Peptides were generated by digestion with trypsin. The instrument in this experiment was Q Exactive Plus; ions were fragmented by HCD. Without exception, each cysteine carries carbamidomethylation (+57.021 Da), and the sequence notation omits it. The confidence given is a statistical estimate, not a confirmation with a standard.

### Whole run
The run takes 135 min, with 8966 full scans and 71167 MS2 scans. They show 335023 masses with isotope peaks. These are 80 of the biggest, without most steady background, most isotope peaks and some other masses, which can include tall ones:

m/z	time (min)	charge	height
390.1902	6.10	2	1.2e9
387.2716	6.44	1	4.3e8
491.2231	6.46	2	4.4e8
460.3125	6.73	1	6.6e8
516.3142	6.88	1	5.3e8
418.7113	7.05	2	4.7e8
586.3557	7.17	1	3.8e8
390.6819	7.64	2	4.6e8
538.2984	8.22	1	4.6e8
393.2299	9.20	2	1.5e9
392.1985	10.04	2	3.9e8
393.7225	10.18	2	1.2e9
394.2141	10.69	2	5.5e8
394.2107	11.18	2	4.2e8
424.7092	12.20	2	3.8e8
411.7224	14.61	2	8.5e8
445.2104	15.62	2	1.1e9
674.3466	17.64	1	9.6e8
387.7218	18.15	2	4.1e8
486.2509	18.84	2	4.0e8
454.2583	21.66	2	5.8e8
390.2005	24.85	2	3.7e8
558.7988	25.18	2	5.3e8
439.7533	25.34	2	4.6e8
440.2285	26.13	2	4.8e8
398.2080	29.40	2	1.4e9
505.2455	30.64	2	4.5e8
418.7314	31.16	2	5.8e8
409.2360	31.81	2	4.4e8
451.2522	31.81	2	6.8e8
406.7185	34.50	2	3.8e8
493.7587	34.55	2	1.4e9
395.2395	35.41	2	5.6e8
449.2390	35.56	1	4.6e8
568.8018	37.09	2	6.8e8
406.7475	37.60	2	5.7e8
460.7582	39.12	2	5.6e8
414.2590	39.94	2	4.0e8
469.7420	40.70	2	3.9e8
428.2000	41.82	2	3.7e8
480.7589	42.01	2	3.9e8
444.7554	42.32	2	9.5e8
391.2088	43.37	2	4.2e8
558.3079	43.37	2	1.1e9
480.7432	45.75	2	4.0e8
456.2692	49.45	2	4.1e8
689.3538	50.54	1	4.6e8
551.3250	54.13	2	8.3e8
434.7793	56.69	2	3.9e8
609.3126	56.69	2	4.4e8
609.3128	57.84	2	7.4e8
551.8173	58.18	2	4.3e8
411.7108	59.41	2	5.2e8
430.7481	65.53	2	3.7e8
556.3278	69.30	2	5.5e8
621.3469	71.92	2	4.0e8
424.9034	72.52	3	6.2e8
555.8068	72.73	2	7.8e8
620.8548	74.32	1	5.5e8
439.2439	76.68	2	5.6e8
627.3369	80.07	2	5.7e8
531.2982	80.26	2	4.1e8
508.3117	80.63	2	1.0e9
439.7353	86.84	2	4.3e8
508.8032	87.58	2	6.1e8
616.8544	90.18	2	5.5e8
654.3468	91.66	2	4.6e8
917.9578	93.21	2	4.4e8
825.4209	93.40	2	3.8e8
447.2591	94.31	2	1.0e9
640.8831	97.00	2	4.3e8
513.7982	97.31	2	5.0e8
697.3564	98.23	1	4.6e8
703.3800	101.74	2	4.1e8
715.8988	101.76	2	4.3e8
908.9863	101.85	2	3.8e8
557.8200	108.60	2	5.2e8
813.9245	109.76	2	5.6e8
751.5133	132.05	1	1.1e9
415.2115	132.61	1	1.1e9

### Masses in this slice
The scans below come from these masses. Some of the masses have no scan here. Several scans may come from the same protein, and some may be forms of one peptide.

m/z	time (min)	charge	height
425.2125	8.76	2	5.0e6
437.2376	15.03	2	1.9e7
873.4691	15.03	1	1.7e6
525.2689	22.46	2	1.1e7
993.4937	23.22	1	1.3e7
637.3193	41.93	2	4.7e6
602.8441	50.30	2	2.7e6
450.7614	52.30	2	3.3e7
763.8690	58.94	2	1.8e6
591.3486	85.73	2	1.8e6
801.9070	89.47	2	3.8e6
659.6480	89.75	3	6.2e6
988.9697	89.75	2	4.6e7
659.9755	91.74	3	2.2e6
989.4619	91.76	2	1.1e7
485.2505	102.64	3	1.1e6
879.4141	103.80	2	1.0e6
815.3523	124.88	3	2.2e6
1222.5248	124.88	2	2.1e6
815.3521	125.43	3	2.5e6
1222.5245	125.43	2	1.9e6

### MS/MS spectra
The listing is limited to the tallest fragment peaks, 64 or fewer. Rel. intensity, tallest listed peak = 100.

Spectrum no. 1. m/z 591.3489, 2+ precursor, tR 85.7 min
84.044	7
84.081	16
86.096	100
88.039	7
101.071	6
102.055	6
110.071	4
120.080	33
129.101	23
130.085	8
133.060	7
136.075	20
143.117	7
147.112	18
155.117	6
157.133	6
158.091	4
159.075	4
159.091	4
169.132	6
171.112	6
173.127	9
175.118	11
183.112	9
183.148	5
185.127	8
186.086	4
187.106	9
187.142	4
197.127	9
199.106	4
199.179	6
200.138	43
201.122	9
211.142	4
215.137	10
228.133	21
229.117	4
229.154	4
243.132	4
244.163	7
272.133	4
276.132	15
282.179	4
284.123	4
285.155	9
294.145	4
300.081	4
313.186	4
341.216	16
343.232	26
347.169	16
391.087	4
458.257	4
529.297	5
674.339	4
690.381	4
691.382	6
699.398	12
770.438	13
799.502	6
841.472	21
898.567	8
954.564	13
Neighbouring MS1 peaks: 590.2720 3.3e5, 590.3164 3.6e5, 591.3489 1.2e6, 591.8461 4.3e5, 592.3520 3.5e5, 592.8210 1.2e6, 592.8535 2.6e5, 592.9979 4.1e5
First choice: NLLAAGIADPVK - very strong
Peak identities: 84.081 [imm K-NH3], 86.096 [imm L/I], 88.039 [imm D], 129.101 [y1-H2O], 130.085 [y1-NH3], 143.117 [int(GI-CO)], 147.112 [y1], 157.133 [int(LA-CO)], 169.132 [int(PV-CO)], 171.112 [int(GI)], 185.127 [int(LA)], 197.127 [int(PV)], 200.138 [a2], 228.133 [b2], 229.154 [y2-NH3], 284.123 [int(ADP)], 313.186 [int(LAAG)], 341.216 [b3], 343.232 [y3], 458.257 [y4], 529.297 [y5], 699.398 [y7], 770.438 [y8], 841.472 [y9], 954.564 [y10]

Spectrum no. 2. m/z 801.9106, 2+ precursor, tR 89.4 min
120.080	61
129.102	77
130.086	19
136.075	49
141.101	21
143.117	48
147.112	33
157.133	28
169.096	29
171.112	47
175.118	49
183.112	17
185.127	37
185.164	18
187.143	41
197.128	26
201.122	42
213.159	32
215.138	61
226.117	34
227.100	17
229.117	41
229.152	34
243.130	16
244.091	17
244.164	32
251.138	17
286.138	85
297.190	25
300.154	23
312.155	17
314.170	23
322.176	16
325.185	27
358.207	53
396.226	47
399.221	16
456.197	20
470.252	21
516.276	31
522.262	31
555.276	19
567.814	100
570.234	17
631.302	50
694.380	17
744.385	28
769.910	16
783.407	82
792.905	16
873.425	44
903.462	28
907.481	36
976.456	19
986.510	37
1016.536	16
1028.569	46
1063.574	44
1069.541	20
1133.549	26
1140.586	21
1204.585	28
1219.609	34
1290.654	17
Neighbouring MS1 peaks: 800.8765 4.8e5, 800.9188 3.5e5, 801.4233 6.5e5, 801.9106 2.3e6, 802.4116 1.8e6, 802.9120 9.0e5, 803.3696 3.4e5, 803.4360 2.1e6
First choice: LDQLM[+15.9949]IELDGTPNK - strong
Peak identities: 129.102 [y1-H2O], 130.086 [y1-NH3], 147.112 [y1], 201.122 [a2], 229.117 [b2], 286.138 [int(LDG)], 358.207 [y3], 516.276 [y5], 631.302 [y6], 744.385 [y7], 873.425 [y8], 986.510 [y9], 1069.541 [y10-CH4SO], 1133.549 [y10]

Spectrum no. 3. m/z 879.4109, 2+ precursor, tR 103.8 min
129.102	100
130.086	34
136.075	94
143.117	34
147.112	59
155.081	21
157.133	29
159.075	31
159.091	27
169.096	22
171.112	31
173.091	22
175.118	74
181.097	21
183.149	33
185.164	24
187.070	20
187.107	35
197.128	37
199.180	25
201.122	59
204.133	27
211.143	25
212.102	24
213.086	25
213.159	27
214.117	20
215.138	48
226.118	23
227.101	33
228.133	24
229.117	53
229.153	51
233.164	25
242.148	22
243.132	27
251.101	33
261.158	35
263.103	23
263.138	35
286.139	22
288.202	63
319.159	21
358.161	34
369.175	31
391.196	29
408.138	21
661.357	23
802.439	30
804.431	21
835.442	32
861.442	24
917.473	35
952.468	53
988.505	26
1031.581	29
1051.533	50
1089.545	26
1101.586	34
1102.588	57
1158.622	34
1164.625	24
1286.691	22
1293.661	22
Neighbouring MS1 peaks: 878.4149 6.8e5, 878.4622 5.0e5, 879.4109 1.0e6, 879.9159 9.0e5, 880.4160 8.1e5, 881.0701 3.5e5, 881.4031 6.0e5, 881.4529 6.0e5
First choice: N[+0.9840]AN[+0.9840]YEIVYQSLAEGGK - strong
Peak identities: 129.102 [y1-H2O], 130.086 [y1-NH3], 136.075 [imm Y], 147.112 [y1], 159.075 [a2], 187.070 [b2], 187.107 [y2-NH3], 204.133 [y2], 261.158 [y3], 391.196 [int(VYQ)], 408.138 [int(N[+0.9840]YE)], 952.468 [y9], 1051.533 [y10], 1164.625 [y11], 1293.661 [y12]

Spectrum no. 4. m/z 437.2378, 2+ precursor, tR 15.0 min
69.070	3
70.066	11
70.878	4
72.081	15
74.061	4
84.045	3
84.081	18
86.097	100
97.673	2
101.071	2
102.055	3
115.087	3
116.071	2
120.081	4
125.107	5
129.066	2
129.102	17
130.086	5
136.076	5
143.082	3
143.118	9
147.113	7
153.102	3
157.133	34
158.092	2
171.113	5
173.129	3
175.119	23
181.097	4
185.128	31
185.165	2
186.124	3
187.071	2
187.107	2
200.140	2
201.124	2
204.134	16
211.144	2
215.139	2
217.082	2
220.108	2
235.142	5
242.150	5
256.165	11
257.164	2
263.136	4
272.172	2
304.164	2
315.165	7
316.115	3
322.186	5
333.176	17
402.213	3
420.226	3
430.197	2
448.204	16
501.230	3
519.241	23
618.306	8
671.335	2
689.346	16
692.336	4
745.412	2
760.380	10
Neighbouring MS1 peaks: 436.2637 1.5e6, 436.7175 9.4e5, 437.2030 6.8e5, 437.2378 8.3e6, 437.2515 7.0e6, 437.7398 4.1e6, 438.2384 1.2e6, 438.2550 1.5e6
First choice: IAAVAN[+0.9840]Q[+0.9840]GK - very strong
Peak identities: 72.081 [imm V], 84.081 [imm K-NH3], 86.097 [imm L/I], 115.087 [int(AA-CO)], 129.102 [y1-H2O], 130.086 [y1-NH3], 143.082 [int(AA)], 143.118 [int(AV-CO)], 147.113 [y1], 157.133 [a2], 171.113 [int(AV)], 185.128 [b2], 186.124 [y2-H2O], 187.071 [int(AN[+0.9840])], 187.107 [y2-NH3], 204.134 [y2], 242.150 [int(AAV)], 256.165 [b3], 315.165 [y3-H2O], 316.115 [int(AN[+0.9840]Q[+0.9840])], 333.176 [y3], 448.204 [y4], 519.241 [y5], 618.306 [y6], 689.346 [y7], 760.380 [y8]

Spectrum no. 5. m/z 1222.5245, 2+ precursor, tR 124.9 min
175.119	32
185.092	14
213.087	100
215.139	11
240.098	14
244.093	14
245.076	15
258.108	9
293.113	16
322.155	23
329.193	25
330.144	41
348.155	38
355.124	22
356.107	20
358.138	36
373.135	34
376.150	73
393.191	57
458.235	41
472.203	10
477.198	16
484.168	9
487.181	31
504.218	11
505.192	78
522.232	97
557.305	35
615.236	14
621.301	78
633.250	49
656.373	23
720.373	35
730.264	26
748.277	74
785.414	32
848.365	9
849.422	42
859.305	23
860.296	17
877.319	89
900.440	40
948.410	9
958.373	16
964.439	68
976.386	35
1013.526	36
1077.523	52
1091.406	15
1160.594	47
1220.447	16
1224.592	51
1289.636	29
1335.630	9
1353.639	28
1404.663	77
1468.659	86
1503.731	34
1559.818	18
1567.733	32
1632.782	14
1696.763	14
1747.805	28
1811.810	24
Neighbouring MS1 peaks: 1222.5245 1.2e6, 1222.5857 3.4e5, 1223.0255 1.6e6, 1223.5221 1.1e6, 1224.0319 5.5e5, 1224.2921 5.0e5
First choice: [+26.0157]-EGYEQDEVDEFLDEVVEAM[+15.9949]R - strong
Peak identities: 175.119 [y1], 185.092 [a2], 213.087 [b2], 240.098 [int(EQ-H2O)], 244.093 [int(QD)], 245.076 [int(DE)], 258.108 [int(EQ)], 293.113 [int(YE)], 322.155 [y2], 329.193 [y3-CH4SO], 348.155 [a3], 355.124 [int(EQD-H2O)], 358.138 [b3-H2O], 373.135 [int(EQD)], 376.150 [b3], 393.191 [y3], 458.235 [y4-CH4SO], 472.203 [int(QDEV)], 477.198 [a4], 487.181 [b4-H2O], 504.218 [y4-H2O], 505.192 [b4], 522.232 [y4], 557.305 [y5-CH4SO], 615.236 [b5-H2O], 621.301 [y5], 633.250 [b5], 656.373 [y6-CH4SO], 720.373 [y6], 730.264 [b6-H2O], 748.277 [b6], 785.414 [y7-CH4SO], 859.305 [b7-H2O], 860.296 [b7-NH3], 877.319 [b7], 900.440 [y8-CH4SO], 958.373 [b8-H2O], 964.439 [y8], 976.386 [b8], 1013.526 [y9-CH4SO], 1077.523 [y9], 1091.406 [b9], 1160.594 [y10-CH4SO], 1220.447 [b10], 1224.592 [y10], 1289.636 [y11-CH4SO], 1335.630 [y11-H2O], 1353.639 [y11], 1404.663 [y12-CH4SO], 1468.659 [y12], 1503.731 [y13-CH4SO], 1567.733 [y13], 1632.782 [y14-CH4SO], 1696.763 [y14], 1747.805 [y15-CH4SO], 1811.810 [y15]

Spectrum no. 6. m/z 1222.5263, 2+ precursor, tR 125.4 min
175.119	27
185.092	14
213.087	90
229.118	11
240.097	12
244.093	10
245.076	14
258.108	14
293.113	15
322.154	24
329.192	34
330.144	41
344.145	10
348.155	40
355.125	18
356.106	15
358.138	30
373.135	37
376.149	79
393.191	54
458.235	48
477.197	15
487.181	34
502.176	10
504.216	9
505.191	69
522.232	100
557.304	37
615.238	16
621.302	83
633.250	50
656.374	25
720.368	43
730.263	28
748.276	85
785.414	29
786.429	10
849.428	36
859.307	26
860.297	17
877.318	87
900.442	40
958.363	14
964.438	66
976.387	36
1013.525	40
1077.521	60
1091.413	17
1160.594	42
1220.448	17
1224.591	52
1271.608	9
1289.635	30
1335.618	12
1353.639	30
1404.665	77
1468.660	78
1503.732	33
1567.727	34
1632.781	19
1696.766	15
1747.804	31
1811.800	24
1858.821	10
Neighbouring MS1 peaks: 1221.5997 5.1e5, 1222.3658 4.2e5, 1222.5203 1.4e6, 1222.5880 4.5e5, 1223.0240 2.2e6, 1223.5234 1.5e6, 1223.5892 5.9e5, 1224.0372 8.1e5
The same precursor as scan 5. Recurring here: that scan's y8, y9, y10, y11, y12, y13, y14 and y15.
First choice: [+26.0157]-EGYEQDEVDEFLDEVVEAM[+15.9949]R - strong
Peak identities: 175.119 [y1], 185.092 [a2], 213.087 [b2], 229.118 [int(EV)], 240.097 [int(EQ-H2O)], 244.093 [int(QD)], 245.076 [int(DE)], 258.108 [int(EQ)], 293.113 [int(YE)], 322.154 [y2], 329.192 [y3-CH4SO], 344.145 [int(DEV)], 348.155 [a3], 355.125 [int(EQD-H2O)], 358.138 [b3-H2O], 373.135 [int(EQD)], 376.149 [b3], 393.191 [y3], 458.235 [y4-CH4SO], 477.197 [a4], 487.181 [b4-H2O], 502.176 [int(EQDE)], 505.191 [b4], 522.232 [y4], 557.304 [y5-CH4SO], 615.238 [b5-H2O], 621.302 [y5], 633.250 [b5], 656.374 [y6-CH4SO], 720.368 [y6], 730.263 [b6-H2O], 748.276 [b6], 785.414 [y7-CH4SO], 859.307 [b7-H2O], 860.297 [b7-NH3], 877.318 [b7], 900.442 [y8-CH4SO], 964.438 [y8], 976.387 [b8], 1013.525 [y9-CH4SO], 1077.521 [y9], 1091.413 [b9], 1160.594 [y10-CH4SO], 1220.448 [b10], 1224.591 [y10], 1289.635 [y11-CH4SO], 1335.618 [y11-H2O], 1353.639 [y11], 1404.665 [y12-CH4SO], 1468.660 [y12], 1503.732 [y13-CH4SO], 1567.727 [y13], 1632.781 [y14-CH4SO], 1696.766 [y14], 1747.804 [y15-CH4SO], 1811.800 [y15]

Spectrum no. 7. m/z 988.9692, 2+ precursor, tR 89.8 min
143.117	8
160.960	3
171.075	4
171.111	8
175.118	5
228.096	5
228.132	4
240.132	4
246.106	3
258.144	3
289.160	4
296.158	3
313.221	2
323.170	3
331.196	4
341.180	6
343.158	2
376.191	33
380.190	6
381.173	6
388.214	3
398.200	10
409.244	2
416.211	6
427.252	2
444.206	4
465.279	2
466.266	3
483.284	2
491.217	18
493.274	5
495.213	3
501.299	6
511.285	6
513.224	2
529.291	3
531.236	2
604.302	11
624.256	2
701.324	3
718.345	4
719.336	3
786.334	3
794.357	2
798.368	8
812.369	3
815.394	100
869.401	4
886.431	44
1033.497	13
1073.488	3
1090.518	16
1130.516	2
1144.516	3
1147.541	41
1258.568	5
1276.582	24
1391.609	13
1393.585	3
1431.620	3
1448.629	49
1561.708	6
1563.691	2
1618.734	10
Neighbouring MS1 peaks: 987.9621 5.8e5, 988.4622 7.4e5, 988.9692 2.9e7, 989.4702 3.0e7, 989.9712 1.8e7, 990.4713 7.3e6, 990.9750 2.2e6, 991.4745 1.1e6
First choice: GLSTGLGDEGGFAPNLDSNR - very strong
Peak identities: 143.117 [a2], 171.111 [b2], 175.118 [y1], 228.096 [int(STG-H2O)], 228.132 [int(NL)], 240.132 [b3-H2O], 246.106 [int(STG)], 258.144 [b3], 289.160 [y2], 341.180 [b4-H2O], 343.158 [int(NLD)], 376.191 [y3], 388.214 [a5], 398.200 [b5-H2O], 416.211 [b5], 491.217 [y4], 501.299 [a6], 511.285 [b6-H2O], 529.291 [b6], 604.302 [y5], 718.345 [y6], 798.368 [y7-NH3], 812.369 [b9-H2O], 815.394 [y7], 869.401 [b10-H2O], 886.431 [y8], 1033.497 [y9], 1073.488 [b12-H2O], 1090.518 [y10], 1130.516 [y11-NH3], 1144.516 [b13-H2O], 1147.541 [y11], 1258.568 [y12-H2O], 1276.582 [y12], 1391.609 [y13], 1448.629 [y14], 1561.708 [y15], 1618.734 [y16]

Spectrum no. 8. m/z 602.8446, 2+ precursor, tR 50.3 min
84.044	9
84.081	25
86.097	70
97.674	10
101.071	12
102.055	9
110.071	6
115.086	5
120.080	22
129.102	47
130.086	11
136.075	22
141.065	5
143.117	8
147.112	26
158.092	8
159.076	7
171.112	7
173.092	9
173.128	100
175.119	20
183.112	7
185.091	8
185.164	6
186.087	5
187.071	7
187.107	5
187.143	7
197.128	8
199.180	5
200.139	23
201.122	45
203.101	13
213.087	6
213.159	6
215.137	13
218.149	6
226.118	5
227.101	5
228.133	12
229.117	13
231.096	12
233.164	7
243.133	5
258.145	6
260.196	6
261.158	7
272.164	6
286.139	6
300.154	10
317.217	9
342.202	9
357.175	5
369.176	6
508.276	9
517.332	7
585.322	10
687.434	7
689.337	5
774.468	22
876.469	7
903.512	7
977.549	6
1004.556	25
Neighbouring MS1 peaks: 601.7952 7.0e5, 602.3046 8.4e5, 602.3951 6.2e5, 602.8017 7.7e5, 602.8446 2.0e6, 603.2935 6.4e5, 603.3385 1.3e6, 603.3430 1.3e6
First choice: TVTESGITVVAK - very strong
Peak identities: 84.044 [imm E-H2O], 84.081 [imm K-NH3], 86.097 [imm L/I], 102.055 [imm E], 129.102 [y1-H2O], 130.086 [y1-NH3], 143.117 [int(GI-CO)], 147.112 [y1], 171.112 [int(GI)], 173.128 [a2], 183.112 [b2-H2O], 187.143 [int(IT-CO)], 197.128 [int(IT-H2O)], 200.139 [y2-H2O], 201.122 [b2], 203.101 [int(TE-CO)], 213.087 [int(TE-H2O)], 215.137 [int(IT)], 218.149 [y2], 231.096 [int(TE)], 258.145 [int(SGI)], 317.217 [y3], 517.332 [y5], 687.434 [y7], 774.468 [y8], 903.512 [y9], 1004.556 [y10]

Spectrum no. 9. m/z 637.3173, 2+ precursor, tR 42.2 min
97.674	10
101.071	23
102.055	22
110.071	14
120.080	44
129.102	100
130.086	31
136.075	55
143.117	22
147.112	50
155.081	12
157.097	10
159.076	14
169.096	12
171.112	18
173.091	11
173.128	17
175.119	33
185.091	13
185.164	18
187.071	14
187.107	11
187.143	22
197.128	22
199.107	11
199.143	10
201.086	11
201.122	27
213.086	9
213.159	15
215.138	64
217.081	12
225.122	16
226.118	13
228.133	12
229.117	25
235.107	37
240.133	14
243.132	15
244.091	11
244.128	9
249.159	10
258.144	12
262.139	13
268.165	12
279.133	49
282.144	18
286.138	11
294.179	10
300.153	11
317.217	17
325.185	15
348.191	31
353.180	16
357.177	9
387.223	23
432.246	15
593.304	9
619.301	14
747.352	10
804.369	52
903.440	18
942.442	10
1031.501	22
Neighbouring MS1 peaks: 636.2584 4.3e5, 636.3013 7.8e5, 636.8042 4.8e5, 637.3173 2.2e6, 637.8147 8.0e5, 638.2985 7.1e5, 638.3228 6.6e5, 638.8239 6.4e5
First choice: EIGAVGGEEDGIK - very strong
Peak identities: 102.055 [a1], 129.102 [y1-H2O], 130.086 [y1-NH3], 147.112 [y1], 215.138 [a2], 225.122 [b2-H2O], 228.133 [int(GAV)], 243.132 [b2], 244.091 [int(GGE)], 282.144 [b3-H2O], 286.138 [int(DGI)], 300.153 [b3], 317.217 [y3], 353.180 [b4-H2O], 432.246 [y4], 747.352 [y7], 804.369 [y8], 903.440 [y9], 1031.501 [y11]

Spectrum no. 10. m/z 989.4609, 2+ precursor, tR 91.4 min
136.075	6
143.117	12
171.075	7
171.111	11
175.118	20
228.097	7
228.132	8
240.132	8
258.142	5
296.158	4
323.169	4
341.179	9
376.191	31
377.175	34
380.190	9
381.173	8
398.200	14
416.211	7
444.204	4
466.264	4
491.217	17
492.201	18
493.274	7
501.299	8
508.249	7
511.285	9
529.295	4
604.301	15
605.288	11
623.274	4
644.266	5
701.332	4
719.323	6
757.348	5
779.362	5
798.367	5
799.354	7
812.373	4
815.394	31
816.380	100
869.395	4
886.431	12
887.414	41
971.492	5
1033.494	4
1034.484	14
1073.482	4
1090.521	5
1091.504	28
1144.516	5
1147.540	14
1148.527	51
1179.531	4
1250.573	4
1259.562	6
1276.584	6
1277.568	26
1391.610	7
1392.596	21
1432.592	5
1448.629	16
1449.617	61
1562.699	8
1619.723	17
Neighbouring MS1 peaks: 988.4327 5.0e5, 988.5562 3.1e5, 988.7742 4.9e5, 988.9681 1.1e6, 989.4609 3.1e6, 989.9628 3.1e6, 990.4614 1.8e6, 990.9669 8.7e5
Relative to scan 7, this peptide measures about 0.98 Da heavier. The peaks in common include scan 7's b2, b3, b5, b6, y1, y3, y4 and y5. Moved by the same mass: that scan's y6 to 719.323, y7 to 816.380, y9 to 1034.484, y11 to 1148.527, y12 to 1277.568.
First choice: GLSTGLGDEGGFAPN[+0.9840]LDSNR - weak; GLSTGLGDEGGFAPNLDSN[+0.9840]R - weak
Too few site-determining ions to place the modification firmly.
Peak identities, taking the likeliest candidate: 143.117 [a2], 171.111 [b2], 175.118 [y1], 228.132 [int(GLG)], 240.132 [b3-H2O], 258.142 [b3], 341.179 [b4-H2O], 376.191 [y3], 398.200 [b5-H2O], 416.211 [b5], 491.217 [y4], 501.299 [a6], 511.285 [b6-H2O], 529.295 [b6], 604.301 [y5], 719.323 [y6], 798.367 [y7-H2O], 799.354 [y7-NH3], 812.373 [b9-H2O], 816.380 [y7], 869.395 [b10-H2O], 1034.484 [y9], 1073.482 [b12-H2O], 1091.504 [b12], 1144.516 [b13-H2O], 1148.527 [y11], 1259.562 [y12-H2O], 1277.568 [y12], 1392.596 [y13], 1432.592 [y14-NH3], 1449.617 [y14], 1562.699 [y15], 1619.723 [y16]

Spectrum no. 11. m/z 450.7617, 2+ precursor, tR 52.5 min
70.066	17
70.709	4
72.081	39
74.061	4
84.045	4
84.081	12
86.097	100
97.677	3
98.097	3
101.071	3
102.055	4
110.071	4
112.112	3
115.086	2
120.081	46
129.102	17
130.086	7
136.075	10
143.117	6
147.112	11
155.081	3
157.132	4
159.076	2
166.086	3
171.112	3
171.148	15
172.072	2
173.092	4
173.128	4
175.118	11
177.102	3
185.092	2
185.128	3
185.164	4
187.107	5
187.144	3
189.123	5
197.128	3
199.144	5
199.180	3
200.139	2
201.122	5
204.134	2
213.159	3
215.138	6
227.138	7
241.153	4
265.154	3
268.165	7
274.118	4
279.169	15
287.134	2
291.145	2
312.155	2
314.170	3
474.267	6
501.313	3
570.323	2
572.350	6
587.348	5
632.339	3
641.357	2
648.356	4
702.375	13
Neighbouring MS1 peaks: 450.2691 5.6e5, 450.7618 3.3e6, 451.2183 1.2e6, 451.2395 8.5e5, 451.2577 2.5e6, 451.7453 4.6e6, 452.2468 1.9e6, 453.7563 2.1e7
First choice: VVDIGIQ[+0.9840]R - weak
Peak identities: 72.081 [imm V], 86.097 [imm L/I], 143.117 [int(IG-CO)], 171.112 [int(IG)], 171.148 [a2], 175.118 [y1], 199.144 [b2], 287.134 [y2-NH3], 314.170 [b3], 474.267 [y4], 570.323 [y5-NH3], 587.348 [y5], 702.375 [y6]

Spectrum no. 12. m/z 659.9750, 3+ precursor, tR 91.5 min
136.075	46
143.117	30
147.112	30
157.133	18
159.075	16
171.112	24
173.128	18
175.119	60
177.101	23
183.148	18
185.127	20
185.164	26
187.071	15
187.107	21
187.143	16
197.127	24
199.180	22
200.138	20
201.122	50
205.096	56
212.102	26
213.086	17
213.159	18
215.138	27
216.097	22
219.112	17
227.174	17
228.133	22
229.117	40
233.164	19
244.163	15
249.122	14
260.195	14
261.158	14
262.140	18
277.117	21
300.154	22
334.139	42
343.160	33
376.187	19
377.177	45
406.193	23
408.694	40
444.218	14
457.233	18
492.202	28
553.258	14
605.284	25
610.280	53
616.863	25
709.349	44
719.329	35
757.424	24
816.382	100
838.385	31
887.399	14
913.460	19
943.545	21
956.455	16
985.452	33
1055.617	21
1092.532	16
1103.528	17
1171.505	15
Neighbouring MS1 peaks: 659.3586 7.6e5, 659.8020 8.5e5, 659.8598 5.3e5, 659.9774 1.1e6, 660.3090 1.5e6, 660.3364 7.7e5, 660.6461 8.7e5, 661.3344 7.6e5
Compared with scan 7, the neutral mass is about 0.98 Da heavier. Recurring here: that scan's b2 and y1. Shifted by that mass: scan 7's y3 to 377.177, y4 to 492.202, y5 to 605.284, y6 to 719.329, y7 to 816.382.
First choice: GLSTGLGDEGGFAPNLDSN[+0.9840]R - strong
Peak identities: 143.117 [a2], 171.112 [b2], 175.119 [y1], 228.133 [int(GLG)], 343.160 [int(NLD)], 377.177 [y3], 408.694 [y7^2], 444.218 [y8^2], 492.202 [y4], 605.284 [y5], 719.329 [y6], 816.382 [y7], 887.399 [b10]

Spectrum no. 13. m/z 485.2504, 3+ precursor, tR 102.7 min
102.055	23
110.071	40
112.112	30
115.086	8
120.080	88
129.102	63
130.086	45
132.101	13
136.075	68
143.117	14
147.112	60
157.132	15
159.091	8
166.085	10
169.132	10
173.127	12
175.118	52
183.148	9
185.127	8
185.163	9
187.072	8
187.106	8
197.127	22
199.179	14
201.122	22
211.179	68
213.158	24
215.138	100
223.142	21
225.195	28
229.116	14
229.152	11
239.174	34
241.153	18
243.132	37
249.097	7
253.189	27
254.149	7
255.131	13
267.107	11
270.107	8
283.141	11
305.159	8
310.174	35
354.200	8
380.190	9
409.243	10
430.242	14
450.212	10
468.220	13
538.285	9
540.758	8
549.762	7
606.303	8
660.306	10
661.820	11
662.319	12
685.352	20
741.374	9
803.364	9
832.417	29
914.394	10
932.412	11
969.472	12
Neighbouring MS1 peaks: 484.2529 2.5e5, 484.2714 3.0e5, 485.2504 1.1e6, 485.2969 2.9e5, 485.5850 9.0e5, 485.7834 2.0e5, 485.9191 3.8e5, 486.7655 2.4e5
First choice: LEIQ[+0.9840]HFFEVYK - very strong
Peak identities: 102.055 [imm E], 110.071 [imm H], 120.080 [imm F], 129.102 [y1-H2O], 130.086 [y1-NH3], 136.075 [imm Y], 147.112 [y1], 201.122 [int(EV-CO)], 215.138 [a2], 229.116 [int(EV)], 243.132 [b2], 267.107 [int(Q[+0.9840]H)], 310.174 [y2], 380.190 [int(IQ[+0.9840]H)], 409.243 [y3], 450.212 [b7-NH3^2], 538.285 [y4], 540.758 [y8-H2O^2], 549.762 [y8^2], 606.303 [y9^2], 661.820 [y10-H2O^2], 662.319 [y10-H2O^2 iso1], 685.352 [y5], 832.417 [y6], 969.472 [y7]

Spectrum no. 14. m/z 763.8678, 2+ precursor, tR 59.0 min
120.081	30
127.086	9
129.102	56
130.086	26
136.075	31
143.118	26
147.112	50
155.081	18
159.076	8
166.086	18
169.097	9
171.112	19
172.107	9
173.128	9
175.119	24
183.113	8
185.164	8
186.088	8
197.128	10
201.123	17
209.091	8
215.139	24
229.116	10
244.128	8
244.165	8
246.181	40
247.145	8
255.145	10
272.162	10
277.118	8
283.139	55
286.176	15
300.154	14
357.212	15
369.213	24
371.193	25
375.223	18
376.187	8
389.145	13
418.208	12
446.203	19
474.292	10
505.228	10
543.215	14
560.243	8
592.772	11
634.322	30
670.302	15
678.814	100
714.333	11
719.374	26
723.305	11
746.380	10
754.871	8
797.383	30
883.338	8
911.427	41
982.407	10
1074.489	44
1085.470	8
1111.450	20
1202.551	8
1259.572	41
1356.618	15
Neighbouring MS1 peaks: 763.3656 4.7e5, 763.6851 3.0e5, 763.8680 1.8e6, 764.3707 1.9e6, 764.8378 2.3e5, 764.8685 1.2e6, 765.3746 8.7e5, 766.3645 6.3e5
First choice: VAPGQYNYCVEVK - very strong
Peak identities: 127.086 [int(PG-CO)], 129.102 [y1-H2O], 130.086 [y1-NH3], 136.075 [imm Y], 143.118 [a2], 147.112 [y1], 155.081 [int(PG)], 169.097 [int(AP)], 171.112 [b2], 186.088 [int(GQ)], 201.123 [int(VE-CO)], 229.116 [int(VE)], 246.181 [y2], 283.139 [int(PGQ)], 357.212 [y3-H2O], 375.223 [y3], 446.203 [int(PGQY)], 474.292 [y4], 560.243 [int(PGQYN)], 592.772 [y9-H2O^2], 634.322 [y5], 670.302 [y11-NH3^2], 678.814 [y11^2], 714.333 [y12^2], 723.305 [int(PGQYNY)], 797.383 [y6], 911.427 [y7], 1074.489 [y8], 1202.551 [y9], 1259.572 [y10], 1356.618 [y11]

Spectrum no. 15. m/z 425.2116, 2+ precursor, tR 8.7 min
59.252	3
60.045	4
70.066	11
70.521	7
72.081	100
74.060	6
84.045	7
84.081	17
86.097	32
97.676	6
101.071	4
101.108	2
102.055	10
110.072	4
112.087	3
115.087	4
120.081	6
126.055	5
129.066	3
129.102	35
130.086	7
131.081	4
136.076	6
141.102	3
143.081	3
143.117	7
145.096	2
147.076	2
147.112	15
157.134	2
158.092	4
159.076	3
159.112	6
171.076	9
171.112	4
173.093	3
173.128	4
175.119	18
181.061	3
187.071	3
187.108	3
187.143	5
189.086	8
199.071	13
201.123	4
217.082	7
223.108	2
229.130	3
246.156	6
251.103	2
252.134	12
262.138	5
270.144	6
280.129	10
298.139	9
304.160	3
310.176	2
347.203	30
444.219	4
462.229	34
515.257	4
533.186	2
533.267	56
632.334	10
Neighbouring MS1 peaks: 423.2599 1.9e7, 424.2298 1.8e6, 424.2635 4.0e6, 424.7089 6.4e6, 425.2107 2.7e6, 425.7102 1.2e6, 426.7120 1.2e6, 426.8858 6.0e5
First choice: ESVADTAR at M+1 - very strong
Peak identities: 60.045 [imm S], 72.081 [imm V], 74.060 [imm T], 84.045 [imm E-H2O], 102.055 [a1], 112.087 [imm R-NH3], 143.117 [int(VA-CO)], 145.096 [int(TA-CO)], 158.092 [y1-NH3], 159.076 [int(AD-CO)], 159.112 [int(SV-CO)], 171.112 [int(VA)], 173.093 [int(TA)], 175.119 [y1], 187.071 [int(AD)], 187.108 [int(SV)], 189.086 [a2], 199.071 [b2-H2O], 217.082 [b2], 223.108 [y4-NH3^2], 229.130 [y2-NH3], 246.156 [y2], 298.139 [b3-H2O], 347.203 [y3], 444.219 [y4-H2O], 462.229 [y4], 515.257 [y5-H2O], 533.267 [y5], 632.334 [y6]

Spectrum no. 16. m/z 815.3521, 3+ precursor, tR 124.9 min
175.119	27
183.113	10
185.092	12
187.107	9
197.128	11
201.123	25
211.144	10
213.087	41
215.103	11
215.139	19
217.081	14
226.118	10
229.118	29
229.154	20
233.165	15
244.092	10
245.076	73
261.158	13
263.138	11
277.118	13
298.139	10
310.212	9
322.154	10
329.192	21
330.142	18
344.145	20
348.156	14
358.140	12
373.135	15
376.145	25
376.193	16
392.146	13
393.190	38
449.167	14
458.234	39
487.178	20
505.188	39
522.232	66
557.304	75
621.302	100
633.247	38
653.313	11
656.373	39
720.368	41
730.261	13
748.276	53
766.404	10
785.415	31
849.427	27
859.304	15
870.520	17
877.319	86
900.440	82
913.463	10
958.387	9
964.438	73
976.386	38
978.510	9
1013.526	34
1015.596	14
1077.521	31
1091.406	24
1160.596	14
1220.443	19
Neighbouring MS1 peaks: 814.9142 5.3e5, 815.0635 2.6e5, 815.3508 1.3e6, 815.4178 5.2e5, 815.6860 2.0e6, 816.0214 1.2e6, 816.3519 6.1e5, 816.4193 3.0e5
The same neutral mass as scan 5, at another charge and at about the same time. Recurring here: scan 5's y1, y2, y3, y4, y5, y6, y8 and y9.
First choice: [+26.0157]-EGYEQDEVDEFLDEVVEAM[+15.9949]R - strong
Peak identities: 175.119 [y1], 185.092 [a2], 187.107 [int(VD-CO)], 201.123 [int(EV-CO)], 213.087 [b2], 215.103 [int(VD)], 217.081 [int(DE-CO)], 229.118 [int(EV)], 233.165 [int(FL-CO)], 244.092 [int(QD)], 245.076 [int(DE)], 261.158 [int(FL)], 277.118 [int(EF)], 322.154 [y2], 329.192 [y3-CH4SO], 344.145 [int(DEV)], 348.156 [a3], 358.140 [b3-H2O], 373.135 [int(EQD)], 376.145 [b3], 392.146 [int(DEF)], 393.190 [y3], 458.234 [y4-CH4SO], 487.178 [b4-H2O], 505.188 [b4], 522.232 [y4], 557.304 [y5-CH4SO], 621.302 [y5], 633.247 [b5], 656.373 [y6-CH4SO], 720.368 [y6], 730.261 [b6-H2O], 748.276 [b6], 785.415 [y7-CH4SO], 859.304 [b7-H2O], 877.319 [b7], 900.440 [y8-CH4SO], 964.438 [y8], 976.386 [b8], 1013.526 [y9-CH4SO], 1077.521 [y9], 1091.406 [b9], 1160.596 [y10-CH4SO], 1220.443 [b10]

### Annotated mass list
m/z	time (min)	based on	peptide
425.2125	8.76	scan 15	ESVADTAR at M+1
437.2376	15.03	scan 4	IAAVAN[+0.9840]Q[+0.9840]GK
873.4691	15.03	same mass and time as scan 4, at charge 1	IAAVAN[+0.9840]Q[+0.9840]GK
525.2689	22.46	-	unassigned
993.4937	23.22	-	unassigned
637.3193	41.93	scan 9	EIGAVGGEEDGIK
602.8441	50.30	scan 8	TVTESGITVVAK
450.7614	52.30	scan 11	VVDIGIQ[+0.9840]R (only a guess)
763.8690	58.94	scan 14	VAPGQYNYCVEVK
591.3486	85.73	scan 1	NLLAAGIADPVK
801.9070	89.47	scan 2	LDQLM[+15.9949]IELDGTPNK
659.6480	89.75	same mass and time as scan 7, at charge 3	GLSTGLGDEGGFAPNLDSNR
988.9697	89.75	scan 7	GLSTGLGDEGGFAPNLDSNR
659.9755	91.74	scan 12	GLSTGLGDEGGFAPNLDSN[+0.9840]R
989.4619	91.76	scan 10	GLSTGLGDEGGFAPN[+0.9840]LDSNR (site uncertain)
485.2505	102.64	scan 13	LEIQ[+0.9840]HFFEVYK
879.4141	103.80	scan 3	N[+0.9840]AN[+0.9840]YEIVYQSLAEGGK
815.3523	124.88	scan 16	[+26.0157]-EGYEQDEVDEFLDEVVEAM[+15.9949]R
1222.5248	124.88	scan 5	[+26.0157]-EGYEQDEVDEFLDEVVEAM[+15.9949]R
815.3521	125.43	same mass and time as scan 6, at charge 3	[+26.0157]-EGYEQDEVDEFLDEVVEAM[+15.9949]R
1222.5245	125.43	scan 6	[+26.0157]-EGYEQDEVDEFLDEVVEAM[+15.9949]R